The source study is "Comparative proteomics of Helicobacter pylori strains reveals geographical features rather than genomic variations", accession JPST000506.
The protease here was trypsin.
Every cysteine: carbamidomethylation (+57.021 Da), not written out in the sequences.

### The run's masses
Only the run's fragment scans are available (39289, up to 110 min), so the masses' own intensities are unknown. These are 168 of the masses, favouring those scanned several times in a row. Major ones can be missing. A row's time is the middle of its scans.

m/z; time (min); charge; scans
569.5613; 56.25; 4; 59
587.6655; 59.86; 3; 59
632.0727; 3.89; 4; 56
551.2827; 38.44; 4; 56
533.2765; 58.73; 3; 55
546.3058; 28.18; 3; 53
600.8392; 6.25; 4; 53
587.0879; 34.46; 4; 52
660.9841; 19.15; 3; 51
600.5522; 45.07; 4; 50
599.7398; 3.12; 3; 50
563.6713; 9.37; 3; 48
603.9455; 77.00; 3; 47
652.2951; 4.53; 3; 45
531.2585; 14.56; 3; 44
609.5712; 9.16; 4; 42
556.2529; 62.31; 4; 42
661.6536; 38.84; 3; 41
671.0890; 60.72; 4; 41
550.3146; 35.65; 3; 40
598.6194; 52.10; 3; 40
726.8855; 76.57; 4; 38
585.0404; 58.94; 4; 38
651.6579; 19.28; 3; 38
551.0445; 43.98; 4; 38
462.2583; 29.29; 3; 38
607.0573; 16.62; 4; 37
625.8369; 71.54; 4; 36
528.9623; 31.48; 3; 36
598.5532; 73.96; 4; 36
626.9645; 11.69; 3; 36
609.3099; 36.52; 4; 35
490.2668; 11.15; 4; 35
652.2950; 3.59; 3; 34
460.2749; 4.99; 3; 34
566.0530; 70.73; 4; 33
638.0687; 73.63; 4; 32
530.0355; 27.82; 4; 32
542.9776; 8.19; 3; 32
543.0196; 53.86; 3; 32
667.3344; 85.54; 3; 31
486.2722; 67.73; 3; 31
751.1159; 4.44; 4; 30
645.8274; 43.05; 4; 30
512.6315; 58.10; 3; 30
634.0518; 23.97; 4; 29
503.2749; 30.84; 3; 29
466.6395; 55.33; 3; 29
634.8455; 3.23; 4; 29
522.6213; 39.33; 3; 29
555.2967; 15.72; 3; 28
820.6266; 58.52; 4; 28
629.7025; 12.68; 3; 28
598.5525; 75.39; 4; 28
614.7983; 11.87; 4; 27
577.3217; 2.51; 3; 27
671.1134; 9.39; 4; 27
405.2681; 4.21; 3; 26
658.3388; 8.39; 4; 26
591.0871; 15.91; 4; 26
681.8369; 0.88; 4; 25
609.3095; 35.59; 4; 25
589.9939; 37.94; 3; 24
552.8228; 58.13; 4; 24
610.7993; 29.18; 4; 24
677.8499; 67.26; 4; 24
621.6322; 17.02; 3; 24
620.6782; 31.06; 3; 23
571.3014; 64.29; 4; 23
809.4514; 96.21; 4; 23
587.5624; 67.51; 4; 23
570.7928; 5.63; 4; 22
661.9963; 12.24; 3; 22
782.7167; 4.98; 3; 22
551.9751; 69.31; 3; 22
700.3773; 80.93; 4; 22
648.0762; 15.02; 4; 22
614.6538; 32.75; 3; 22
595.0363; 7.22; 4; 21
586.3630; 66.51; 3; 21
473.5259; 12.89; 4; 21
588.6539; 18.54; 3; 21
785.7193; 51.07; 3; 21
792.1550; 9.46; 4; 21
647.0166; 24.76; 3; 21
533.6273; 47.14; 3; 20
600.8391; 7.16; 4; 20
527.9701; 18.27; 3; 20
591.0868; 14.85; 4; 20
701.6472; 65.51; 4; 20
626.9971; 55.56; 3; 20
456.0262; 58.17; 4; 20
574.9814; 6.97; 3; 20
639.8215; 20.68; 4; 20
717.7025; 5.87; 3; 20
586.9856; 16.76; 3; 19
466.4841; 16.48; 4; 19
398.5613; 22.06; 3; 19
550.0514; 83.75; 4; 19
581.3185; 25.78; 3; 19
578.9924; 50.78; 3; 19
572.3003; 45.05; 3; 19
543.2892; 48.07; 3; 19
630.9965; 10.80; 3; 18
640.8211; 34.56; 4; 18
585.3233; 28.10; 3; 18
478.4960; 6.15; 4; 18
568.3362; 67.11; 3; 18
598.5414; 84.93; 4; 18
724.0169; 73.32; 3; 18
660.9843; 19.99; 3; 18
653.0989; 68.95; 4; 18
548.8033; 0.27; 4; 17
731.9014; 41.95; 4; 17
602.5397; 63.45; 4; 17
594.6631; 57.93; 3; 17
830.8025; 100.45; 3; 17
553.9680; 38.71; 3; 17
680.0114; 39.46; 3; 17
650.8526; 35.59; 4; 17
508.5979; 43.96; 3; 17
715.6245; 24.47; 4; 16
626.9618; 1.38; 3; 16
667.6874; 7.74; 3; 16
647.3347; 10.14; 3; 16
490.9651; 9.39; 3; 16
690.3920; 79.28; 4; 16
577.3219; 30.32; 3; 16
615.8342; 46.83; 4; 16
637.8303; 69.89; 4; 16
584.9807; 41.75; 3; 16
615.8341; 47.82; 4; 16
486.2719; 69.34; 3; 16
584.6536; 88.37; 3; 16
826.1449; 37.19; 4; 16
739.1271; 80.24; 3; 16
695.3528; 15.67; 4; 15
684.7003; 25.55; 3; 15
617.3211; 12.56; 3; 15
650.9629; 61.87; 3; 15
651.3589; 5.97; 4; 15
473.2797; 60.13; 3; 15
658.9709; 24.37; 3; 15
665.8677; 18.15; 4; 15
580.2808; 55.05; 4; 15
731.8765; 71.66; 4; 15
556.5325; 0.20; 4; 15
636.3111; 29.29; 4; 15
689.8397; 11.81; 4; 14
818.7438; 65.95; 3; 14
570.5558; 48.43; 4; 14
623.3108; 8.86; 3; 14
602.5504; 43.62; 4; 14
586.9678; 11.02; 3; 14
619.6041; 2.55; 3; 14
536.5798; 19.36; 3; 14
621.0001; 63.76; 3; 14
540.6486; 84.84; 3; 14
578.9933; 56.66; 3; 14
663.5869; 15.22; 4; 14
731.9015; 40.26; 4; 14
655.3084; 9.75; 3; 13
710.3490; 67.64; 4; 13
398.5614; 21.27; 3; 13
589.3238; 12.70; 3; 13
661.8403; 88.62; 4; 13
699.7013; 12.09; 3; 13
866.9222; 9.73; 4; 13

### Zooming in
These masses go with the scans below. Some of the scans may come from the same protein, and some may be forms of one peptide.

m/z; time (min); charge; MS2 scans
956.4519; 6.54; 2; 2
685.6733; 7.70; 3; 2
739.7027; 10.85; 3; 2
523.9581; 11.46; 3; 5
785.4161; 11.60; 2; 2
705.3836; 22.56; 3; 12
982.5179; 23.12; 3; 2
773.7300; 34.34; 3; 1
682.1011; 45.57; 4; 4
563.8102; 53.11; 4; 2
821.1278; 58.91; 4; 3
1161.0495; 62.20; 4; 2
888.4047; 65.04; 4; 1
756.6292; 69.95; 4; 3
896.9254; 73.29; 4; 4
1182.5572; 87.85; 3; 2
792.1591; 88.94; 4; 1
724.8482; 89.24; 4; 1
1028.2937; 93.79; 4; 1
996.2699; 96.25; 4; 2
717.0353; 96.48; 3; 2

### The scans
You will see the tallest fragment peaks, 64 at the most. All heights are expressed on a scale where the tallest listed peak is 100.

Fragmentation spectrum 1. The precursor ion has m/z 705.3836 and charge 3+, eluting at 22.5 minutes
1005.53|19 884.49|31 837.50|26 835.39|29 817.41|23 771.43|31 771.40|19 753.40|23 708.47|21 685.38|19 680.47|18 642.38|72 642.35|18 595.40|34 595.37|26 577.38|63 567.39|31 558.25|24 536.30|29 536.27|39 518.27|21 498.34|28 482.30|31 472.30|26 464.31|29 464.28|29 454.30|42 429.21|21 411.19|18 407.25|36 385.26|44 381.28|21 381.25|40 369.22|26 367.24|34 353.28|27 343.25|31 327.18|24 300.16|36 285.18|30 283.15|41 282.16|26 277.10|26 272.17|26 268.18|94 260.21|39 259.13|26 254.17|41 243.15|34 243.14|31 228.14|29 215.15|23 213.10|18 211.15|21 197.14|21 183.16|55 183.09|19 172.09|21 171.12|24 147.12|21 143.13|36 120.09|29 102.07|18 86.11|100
Annotated peaks: 642.38 -> y6-64 | 577.38 -> b6-18 | 454.30 -> a5 | 381.25 -> b4 | 536.27 -> y4 | 260.21 -> y2 | 407.25 -> y3 | 482.30 -> b5 | 771.43 -> y7-64 | 567.39 -> a6 | 464.28 -> b5-18 | 835.39 -> y7 | 595.37 -> b6 | 837.50 -> b8 | 817.41 -> y7-18 | 518.27 -> y4-18 | 708.47 -> b7 | 1005.53 -> y9 | 680.47 -> a7
Shortlist:
#1 PLGITLLEASNGLEGLEM[Oxidation]LK	secure, 99%

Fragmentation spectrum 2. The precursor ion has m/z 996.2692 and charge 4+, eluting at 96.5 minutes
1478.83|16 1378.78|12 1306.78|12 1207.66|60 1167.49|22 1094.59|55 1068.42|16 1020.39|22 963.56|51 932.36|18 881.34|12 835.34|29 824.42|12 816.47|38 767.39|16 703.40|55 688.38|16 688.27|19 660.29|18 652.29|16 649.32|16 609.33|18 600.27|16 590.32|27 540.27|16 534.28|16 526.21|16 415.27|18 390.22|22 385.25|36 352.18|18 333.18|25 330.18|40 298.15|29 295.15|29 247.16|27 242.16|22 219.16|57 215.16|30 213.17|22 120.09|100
Annotated peaks: 1207.66 -> y11 | 703.40 -> y7 | 1094.59 -> y10 | 963.56 -> y9 | 330.18 -> b3-18 | 816.47 -> y8 | 590.32 -> y6 | 333.18 -> y3 | 1478.83 -> y14 | 1306.78 -> y12
Shortlist:
#1 VFTIANFFSSNHDFITGFFVVLTAVLMFLISLGASR	probable, 90%

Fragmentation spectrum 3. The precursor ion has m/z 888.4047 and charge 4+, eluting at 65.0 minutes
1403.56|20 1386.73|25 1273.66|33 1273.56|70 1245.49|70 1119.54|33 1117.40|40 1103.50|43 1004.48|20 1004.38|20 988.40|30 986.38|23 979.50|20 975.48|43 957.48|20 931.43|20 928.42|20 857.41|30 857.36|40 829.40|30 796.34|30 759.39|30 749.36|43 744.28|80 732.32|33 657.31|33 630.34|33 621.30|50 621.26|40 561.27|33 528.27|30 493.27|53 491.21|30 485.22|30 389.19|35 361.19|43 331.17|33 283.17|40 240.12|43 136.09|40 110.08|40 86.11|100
Annotated peaks: 744.28 -> b6 | 1245.49 -> b10 | 1273.56 -> y23-17^2 | 975.48 -> y8 | 1103.50 -> y9 | 621.26 -> y5 | 857.36 -> b7 | 1117.40 -> b9 | 988.40 -> b8 | 957.48 -> y8-18
Shortlist:
#1 DNETFHLMEQLATQGAEANISM[Oxidation]QLIQMEGER	uncertain, 55%

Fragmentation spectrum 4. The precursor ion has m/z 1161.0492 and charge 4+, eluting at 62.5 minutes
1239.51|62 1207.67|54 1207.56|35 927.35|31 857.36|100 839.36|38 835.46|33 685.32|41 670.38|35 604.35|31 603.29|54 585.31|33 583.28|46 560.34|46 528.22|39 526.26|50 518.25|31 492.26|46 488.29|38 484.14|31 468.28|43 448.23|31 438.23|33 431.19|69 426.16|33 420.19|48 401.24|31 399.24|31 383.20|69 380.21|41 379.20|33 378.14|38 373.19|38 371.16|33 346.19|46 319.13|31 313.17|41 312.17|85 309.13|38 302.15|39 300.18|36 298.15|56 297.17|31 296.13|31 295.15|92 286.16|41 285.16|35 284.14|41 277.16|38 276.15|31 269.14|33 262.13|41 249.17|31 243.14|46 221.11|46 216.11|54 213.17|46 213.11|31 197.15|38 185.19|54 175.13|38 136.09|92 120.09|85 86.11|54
Annotated peaks: no ion series assigned
Shortlist: no confident match

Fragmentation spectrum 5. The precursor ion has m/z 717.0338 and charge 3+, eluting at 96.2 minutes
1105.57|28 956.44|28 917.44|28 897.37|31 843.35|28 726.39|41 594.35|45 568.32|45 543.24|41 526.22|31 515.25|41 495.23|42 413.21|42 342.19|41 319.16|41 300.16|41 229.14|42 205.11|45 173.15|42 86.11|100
Annotated peaks: no ion series assigned
Shortlist: no reliable match

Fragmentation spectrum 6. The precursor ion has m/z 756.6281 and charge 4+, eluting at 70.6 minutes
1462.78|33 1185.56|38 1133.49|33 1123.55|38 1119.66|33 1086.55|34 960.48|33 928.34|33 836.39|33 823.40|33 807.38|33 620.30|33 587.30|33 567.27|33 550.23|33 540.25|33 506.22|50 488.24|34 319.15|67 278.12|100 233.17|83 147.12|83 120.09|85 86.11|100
Annotated peaks: 1123.55 -> b21^2 | 488.24 -> b5-18 | 620.30 -> b6 | 960.48 -> b18^2
Shortlist:
#1 IGTSFNADVSSFEKYATTLGRSGINFLK	outside chance, 35%
#2 QLYDLLLSIQQGEQEAPKDWIFEVC with an M+1 precursor	outside chance, 5%
More than one peptide fits the precursor and some of the fragments.

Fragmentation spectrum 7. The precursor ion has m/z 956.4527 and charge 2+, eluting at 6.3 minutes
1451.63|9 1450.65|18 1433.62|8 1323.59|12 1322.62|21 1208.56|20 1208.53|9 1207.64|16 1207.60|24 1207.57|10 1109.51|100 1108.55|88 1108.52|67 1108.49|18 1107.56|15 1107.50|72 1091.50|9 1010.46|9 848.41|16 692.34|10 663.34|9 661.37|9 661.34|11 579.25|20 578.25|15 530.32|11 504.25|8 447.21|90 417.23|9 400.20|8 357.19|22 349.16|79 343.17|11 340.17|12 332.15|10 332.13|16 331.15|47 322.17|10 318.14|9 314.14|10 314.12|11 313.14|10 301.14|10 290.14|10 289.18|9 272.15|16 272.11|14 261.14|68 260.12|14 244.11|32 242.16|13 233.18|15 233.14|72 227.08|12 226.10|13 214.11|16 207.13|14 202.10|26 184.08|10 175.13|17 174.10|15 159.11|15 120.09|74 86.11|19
Annotated peaks: no ion series assigned
Shortlist: not identified

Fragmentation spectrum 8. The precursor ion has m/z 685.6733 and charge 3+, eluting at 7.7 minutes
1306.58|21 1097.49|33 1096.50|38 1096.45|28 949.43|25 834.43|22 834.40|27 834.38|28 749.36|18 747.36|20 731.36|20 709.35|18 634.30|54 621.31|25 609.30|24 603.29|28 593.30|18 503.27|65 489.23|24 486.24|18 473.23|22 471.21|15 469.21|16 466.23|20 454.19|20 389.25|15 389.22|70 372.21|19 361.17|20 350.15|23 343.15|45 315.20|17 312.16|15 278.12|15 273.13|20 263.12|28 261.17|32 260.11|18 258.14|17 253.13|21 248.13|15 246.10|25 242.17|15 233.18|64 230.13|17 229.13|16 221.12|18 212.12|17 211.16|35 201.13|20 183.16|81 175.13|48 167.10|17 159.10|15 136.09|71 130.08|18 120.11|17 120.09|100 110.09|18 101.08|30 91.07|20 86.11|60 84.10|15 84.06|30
Annotated peaks: 389.22 -> b3 | 503.27 -> y4 | 634.30 -> y5 | 1096.50 -> y9 | 1097.49 -> y9 iso1 | 603.29 -> b5-18 | 949.43 -> y8 | 621.31 -> b5 | 473.23 -> internal PIFD | 834.43 -> y7 | 747.36 -> y6 | 731.36 -> b6-18 | 466.23 -> y8-18^2 | 486.24 -> y4-17 | 709.35 -> y12-17^2 | 749.36 -> b6
Shortlist:
#1 FIQMTQPIFDSLMNVDR	secure, 99%

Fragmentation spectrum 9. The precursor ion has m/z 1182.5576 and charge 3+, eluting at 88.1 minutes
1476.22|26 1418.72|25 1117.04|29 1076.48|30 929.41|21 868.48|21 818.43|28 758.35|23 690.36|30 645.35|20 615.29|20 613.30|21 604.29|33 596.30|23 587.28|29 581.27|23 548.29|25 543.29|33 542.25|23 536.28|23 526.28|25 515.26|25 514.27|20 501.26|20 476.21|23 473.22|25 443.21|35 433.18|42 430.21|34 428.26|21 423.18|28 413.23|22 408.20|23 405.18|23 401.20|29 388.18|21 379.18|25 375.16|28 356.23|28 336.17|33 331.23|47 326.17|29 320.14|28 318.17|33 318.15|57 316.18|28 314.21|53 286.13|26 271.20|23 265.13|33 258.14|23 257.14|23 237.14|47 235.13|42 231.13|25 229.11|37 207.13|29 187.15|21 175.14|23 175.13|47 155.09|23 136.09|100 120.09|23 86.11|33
Annotated peaks: 318.15 -> b3-18 | 331.23 -> y2 | 336.17 -> y5-18^2 | 1076.48 -> y8-17 | 1117.04 -> y19^2 | 818.43 -> y13^2 | 1476.22 -> y25^2 | 1418.72 -> y24^2 | 929.41 -> y7-17 | 615.29 -> y4-17
Shortlist:
#1 ATYATSDFTLLELNNAANPAFNLFWAGWDRR	uncertain, 60%

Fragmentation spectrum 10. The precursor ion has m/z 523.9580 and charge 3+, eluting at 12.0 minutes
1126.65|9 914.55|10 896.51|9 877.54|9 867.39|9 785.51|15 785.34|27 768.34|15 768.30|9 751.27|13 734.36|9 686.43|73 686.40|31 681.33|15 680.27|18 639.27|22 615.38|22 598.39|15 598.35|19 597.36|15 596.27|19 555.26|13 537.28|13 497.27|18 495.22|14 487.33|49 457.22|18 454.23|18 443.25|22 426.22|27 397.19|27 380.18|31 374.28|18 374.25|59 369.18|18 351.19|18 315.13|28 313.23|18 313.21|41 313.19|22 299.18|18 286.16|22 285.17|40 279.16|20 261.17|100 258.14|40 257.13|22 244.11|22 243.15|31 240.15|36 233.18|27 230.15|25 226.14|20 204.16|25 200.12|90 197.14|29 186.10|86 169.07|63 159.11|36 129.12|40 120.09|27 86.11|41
Annotated peaks: 686.43 -> y7 | 374.25 -> y4 | 487.33 -> y5 | 785.34 -> b7 | 615.38 -> y6 | 639.27 -> b6-17 | 598.35 -> y6-17 | 785.51 -> y8 | 768.34 -> b7-17 | 914.55 -> y9 | 896.51 -> y9-18 | 867.39 -> b8-17
Shortlist:
#1 ANVWANEVAQILGGK	probable, 90%

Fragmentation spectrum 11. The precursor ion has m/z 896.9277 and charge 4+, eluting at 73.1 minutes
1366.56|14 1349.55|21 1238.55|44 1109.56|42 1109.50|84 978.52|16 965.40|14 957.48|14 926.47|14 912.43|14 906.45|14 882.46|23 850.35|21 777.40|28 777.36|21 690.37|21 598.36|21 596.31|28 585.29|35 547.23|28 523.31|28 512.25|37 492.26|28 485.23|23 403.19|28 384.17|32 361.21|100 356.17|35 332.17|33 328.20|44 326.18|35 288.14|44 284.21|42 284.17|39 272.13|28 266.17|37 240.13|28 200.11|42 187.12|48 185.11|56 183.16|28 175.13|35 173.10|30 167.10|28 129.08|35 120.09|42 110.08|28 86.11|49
Annotated peaks: 361.21 -> y2 | 328.20 -> internal IDV | 288.14 -> b2 | 1238.55 -> y10 | 1109.56 -> y9 | 284.17 -> internal PSV | 175.13 -> y1 | 777.40 -> y6 | 690.37 -> y5 | 906.45 -> y7-18
Shortlist:
#1 TWDPLPSVVSAGFTTIDVANM[Oxidation]QEGQFSTVEWR	uncertain, 60%

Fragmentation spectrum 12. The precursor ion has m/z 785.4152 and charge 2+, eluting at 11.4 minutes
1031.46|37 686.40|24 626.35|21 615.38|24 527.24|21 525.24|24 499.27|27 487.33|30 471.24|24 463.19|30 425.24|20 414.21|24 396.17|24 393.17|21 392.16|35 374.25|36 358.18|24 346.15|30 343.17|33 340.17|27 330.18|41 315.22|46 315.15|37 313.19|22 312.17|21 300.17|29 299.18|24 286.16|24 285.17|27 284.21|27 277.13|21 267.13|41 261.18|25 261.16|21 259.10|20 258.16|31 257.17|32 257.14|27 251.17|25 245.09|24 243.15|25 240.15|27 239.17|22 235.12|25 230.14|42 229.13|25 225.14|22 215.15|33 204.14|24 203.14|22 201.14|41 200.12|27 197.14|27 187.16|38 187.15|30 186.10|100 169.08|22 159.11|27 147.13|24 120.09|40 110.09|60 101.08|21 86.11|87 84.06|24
Same neutral mass as scan 10, at another charge. The peaks in common include that scan's y4, y5 and y6.
Annotated peaks: 374.25 -> y4 | 257.17 -> a3 | 487.33 -> y5 | 243.15 -> y3-18 | 686.40 -> y7 | 471.24 -> b4 | 525.24 -> b5-17 | 615.38 -> y6 | 261.16 -> y3
Shortlist:
#1 ANVWANEVAQILGGK	probable, 90%

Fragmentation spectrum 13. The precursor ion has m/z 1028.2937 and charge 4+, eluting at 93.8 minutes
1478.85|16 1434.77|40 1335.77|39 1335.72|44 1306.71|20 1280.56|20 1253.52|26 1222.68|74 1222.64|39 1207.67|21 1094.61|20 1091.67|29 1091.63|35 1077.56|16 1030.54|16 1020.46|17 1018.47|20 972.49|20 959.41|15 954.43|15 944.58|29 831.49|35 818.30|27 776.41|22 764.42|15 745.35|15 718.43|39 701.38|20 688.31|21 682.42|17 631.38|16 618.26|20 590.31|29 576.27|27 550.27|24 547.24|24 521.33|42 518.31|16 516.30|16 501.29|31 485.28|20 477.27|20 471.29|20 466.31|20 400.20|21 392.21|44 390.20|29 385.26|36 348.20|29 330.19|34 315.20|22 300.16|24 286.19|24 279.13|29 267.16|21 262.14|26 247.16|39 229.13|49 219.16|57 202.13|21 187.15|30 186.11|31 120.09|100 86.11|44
Relative to scan 2, the neutral mass is about 128.10 Da heavier. Shifted by that mass: that scan's y6 to 718.43 (y7 here), y7 to 831.49 (y8 here), y8 to 944.58 (y9 here), y9 to 1091.67 (y10 here), y10 to 1222.68 (y11 here).
Annotated peaks: 1222.68 -> y11 | 229.13 -> b2-18 | 1335.77 -> y12 | 718.43 -> y7 | 831.49 -> y8 | 330.19 -> b3-18 | 501.29 -> y5-17 | 348.20 -> b3 | 944.58 -> y9 | 1091.67 -> y10 | 286.19 -> y2-17 | 776.41 -> b7-17 | 1306.71 -> y24-18^2 | 701.38 -> y7-17 | 518.31 -> y5 | 631.38 -> y6
Shortlist:
#1 VFTIANFFSSNHDFITGFFVVLTAVLMFLISLGASRK	probable, 90%

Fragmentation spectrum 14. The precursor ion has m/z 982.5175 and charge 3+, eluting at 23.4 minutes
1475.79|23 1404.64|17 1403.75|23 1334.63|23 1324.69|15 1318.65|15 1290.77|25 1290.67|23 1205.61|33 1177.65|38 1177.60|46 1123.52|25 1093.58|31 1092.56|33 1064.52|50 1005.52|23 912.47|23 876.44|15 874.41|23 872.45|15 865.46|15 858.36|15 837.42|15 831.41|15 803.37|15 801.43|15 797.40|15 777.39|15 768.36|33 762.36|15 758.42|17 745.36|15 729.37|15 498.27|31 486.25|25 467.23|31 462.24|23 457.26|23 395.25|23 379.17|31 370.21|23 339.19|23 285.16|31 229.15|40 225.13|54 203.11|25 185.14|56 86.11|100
Annotated peaks: no ion series assigned
Shortlist: unknown

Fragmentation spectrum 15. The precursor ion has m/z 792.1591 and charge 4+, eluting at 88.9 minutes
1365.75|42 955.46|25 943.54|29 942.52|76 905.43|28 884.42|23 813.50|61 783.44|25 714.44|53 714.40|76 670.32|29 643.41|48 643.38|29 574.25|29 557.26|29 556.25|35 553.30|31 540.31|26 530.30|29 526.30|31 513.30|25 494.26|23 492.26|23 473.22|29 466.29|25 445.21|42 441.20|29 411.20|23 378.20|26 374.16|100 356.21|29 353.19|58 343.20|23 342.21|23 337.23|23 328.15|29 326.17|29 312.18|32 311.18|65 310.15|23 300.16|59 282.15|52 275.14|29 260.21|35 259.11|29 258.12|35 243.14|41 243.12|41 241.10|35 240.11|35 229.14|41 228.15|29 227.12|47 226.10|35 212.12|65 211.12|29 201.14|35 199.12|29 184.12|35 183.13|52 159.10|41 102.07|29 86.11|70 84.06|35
Annotated peaks: 942.52 -> y8 | 813.50 -> y7 | 353.19 -> b3-18 | 714.44 -> y6 | 1365.75 -> y12 | 670.32 -> b6 | 530.30 -> y4 | 643.38 -> y5 | 513.30 -> y4-17 | 783.44 -> b7 | 343.20 -> a3
Shortlist:
#1 EQLLDAIWEEPEM[Oxidation]VTPNVIEVAINQIR	probable, 90%

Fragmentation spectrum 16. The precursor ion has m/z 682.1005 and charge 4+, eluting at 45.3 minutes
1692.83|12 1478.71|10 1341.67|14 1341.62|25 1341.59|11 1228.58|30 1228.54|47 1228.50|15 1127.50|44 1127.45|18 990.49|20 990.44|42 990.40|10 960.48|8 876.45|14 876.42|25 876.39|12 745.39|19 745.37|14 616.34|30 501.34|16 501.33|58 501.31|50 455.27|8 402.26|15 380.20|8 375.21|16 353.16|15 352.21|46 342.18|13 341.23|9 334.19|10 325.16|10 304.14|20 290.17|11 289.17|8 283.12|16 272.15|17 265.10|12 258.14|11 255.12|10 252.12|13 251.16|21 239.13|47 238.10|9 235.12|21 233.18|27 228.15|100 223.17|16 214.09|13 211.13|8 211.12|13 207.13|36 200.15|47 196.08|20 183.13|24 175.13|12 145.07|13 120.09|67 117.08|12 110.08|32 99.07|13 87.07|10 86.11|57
Annotated peaks: 501.31 -> y4 | 1127.50 -> y9 | 1228.58 -> y10 | 616.34 -> y5 | 876.42 -> y7 | 251.16 -> y4^2 | 990.49 -> y8 | 745.39 -> y6 | 402.26 -> y3 | 1341.67 -> y11 | 342.18 -> internal NLN | 1692.83 -> y14 | 1478.71 -> y12 | 960.48 -> y16^2 | 455.27 -> internal LNLN | 289.17 -> y2
Shortlist:
#1 GSSSFLNLNILTHLTHNMEDVLNR	secure, 99%

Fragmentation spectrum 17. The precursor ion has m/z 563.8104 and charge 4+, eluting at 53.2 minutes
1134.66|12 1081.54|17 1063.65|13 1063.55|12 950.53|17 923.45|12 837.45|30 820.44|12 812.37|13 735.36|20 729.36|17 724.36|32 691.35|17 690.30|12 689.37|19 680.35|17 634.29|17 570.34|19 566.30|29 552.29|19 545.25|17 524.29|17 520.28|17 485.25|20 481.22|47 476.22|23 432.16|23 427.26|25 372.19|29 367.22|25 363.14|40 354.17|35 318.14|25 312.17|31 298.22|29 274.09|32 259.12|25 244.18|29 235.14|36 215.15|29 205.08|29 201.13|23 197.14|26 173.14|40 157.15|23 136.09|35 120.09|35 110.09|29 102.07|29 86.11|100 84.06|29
Annotated peaks: 481.22 -> internal NQTH | 363.14 -> b4 | 354.17 -> y6-17^2 | 274.09 -> b3-18 | 724.36 -> y6 | 837.45 -> y7 | 427.26 -> internal EIAL | 476.22 -> b5 | 485.25 -> internal LEEI | 950.53 -> y8 | 634.29 -> b7 | 729.36 -> b8-18 | 1063.65 -> y9 | 820.44 -> y7-17 | 1134.66 -> y10
Shortlist:
#1 M[Oxidation]GSALASLEEIALILNQTHPK	probable, 90%

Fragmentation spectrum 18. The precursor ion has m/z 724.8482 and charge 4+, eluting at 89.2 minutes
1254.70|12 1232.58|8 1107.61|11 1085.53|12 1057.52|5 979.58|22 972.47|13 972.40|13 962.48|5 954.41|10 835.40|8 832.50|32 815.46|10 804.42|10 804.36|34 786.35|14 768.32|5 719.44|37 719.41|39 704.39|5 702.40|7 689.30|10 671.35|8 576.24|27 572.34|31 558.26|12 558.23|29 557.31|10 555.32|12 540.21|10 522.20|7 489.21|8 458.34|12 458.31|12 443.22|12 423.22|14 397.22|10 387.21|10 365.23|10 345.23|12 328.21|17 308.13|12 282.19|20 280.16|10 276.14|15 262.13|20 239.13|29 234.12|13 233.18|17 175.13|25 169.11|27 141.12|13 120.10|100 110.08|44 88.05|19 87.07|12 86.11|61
Annotated peaks: no ion series assigned
Shortlist: unidentified

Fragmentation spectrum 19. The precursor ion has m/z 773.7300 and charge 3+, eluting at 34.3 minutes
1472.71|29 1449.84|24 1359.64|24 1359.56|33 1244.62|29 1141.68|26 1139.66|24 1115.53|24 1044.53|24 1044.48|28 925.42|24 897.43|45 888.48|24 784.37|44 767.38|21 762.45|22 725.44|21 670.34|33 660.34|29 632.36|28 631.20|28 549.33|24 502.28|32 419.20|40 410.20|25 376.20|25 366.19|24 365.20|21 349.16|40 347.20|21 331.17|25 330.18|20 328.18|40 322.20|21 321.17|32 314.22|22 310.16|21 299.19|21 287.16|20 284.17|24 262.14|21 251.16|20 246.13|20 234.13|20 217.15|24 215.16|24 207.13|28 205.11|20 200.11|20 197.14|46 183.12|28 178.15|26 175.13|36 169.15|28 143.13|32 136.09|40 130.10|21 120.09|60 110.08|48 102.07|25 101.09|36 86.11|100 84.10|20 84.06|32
Annotated peaks: 897.43 -> y7 | 784.37 -> y6 | 419.20 -> y3-17 | 670.34 -> y5 | 1472.71 -> y12 | 1244.62 -> y10 | 1044.53 -> y8 | 1115.53 -> y9 | 1359.64 -> y11 | 767.38 -> y6-17
Shortlist:
#1 GIQALNLHIDEAFLNSFNFR	probable, 90%

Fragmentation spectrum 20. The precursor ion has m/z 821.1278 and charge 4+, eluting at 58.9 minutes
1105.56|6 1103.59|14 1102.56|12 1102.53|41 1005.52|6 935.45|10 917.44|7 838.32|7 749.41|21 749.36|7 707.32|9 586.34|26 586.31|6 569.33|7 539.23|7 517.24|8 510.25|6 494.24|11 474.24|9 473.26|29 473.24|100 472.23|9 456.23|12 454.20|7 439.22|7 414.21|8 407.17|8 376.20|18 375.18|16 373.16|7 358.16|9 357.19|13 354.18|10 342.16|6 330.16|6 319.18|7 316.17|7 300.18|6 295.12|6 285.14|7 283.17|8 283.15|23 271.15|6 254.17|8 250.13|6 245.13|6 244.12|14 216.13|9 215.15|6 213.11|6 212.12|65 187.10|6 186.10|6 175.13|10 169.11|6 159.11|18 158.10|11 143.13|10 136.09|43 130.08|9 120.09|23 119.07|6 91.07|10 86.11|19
Annotated peaks: no ion series assigned
Shortlist: not identified
A peptide near this m/z would explain some peaks: GLGWEYMGEWNGLFPNYYPANAYLPGGSR [z=4] - 319.18 -> y3 | 414.21 -> b4 | 473.24 -> y5 | 586.34 -> y6 | 1005.52 -> y10 | 1102.56 -> y11

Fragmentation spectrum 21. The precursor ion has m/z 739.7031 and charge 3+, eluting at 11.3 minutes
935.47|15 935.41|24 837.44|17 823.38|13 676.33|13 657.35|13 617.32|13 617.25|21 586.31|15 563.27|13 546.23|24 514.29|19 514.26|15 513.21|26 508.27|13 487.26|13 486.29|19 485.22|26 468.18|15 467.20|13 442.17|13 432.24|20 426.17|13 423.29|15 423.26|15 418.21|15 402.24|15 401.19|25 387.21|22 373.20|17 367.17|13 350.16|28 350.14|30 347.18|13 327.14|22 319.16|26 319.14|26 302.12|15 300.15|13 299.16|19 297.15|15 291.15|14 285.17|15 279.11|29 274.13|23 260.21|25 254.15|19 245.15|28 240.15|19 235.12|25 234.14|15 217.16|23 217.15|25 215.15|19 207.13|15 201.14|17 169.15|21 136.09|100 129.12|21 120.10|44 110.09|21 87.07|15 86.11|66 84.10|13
Annotated peaks: 586.31 -> y4 | 423.26 -> y3 | 935.47 -> y7 | 657.35 -> y5 | 676.33 -> b6
Shortlist:
#1 IMLGNFVLSSGYYDAYYLK	probable, 90%

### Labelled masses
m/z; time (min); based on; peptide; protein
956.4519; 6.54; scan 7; unlabelled; -
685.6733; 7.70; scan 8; FIQMTQPIFDSLMNVDR; a variant or close relative of Tumor necrosis factor alpha-inducing protein (A0A2J9KJH0)
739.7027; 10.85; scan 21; IMLGNFVLSSGYYDAYYLK; gatA
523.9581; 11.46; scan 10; ANVWANEVAQILGGK; a variant or close relative of alaS
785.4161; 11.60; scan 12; ANVWANEVAQILGGK; a variant or close relative of alaS
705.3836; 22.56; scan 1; PLGITLLEASNGLEGLEM[Oxidation]LK; a variant or close relative of cheAY
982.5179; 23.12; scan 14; unlabelled; -
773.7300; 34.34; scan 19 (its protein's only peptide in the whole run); GIQALNLHIDEAFLNSFNFR; tRNA threonylcarbamoyladenosine dehydratase (A0AAW8XEJ7) (rests on one peptide)
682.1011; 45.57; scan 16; GSSSFLNLNILTHLTHNMEDVLNR; cheAY
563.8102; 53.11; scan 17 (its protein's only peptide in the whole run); M[Oxidation]GSALASLEEIALILNQTHPK; rfaE1 (rests on one peptide)
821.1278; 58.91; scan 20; unlabelled; -
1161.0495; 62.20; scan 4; unlabelled; -
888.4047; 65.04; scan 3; DNETFHLMEQLATQGAEANISM[Oxidation]QLIQMEGER (uncertain); a variant or close relative of lepB, if the peptide is right
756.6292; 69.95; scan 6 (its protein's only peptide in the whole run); IGTSFNADVSSFEKYATTLGRSGINFLK (only a guess); Labile enterotoxin output A (A0A1A9HE49), if the peptide is right (rests on one peptide)
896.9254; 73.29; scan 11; TWDPLPSVVSAGFTTIDVANM[Oxidation]QEGQFSTVEWR (uncertain); Ubiquinol-cytochrome c reductase iron-sulfur subunit (A0A0B2EAA5), if the peptide is right
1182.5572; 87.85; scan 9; ATYATSDFTLLELNNAANPAFNLFWAGWDRR (uncertain); Protease 1 (P15636) of Achromobacter lyticus, a contaminant, if the peptide is right
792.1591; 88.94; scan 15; EQLLDAIWEEPEM[Oxidation]VTPNVIEVAINQIR; Chemotaxis protein CheY (A0A1A9HAR0)
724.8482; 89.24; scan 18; unlabelled; -
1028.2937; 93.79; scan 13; VFTIANFFSSNHDFITGFFVVLTAVLMFLISLGASRK; atpB
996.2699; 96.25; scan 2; VFTIANFFSSNHDFITGFFVVLTAVLMFLISLGASR; atpB
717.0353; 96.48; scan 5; unlabelled; -

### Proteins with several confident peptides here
- Scans 1 and 16: 2 peptides of Sensor histidine kinase CheAY (cheAY, O25153) or of its close relatives.
- Scans 2 and 13: 2 peptides of ATP synthase subunit a (atpB, P56085). These scans cover residues 5-41 of its 226 residues.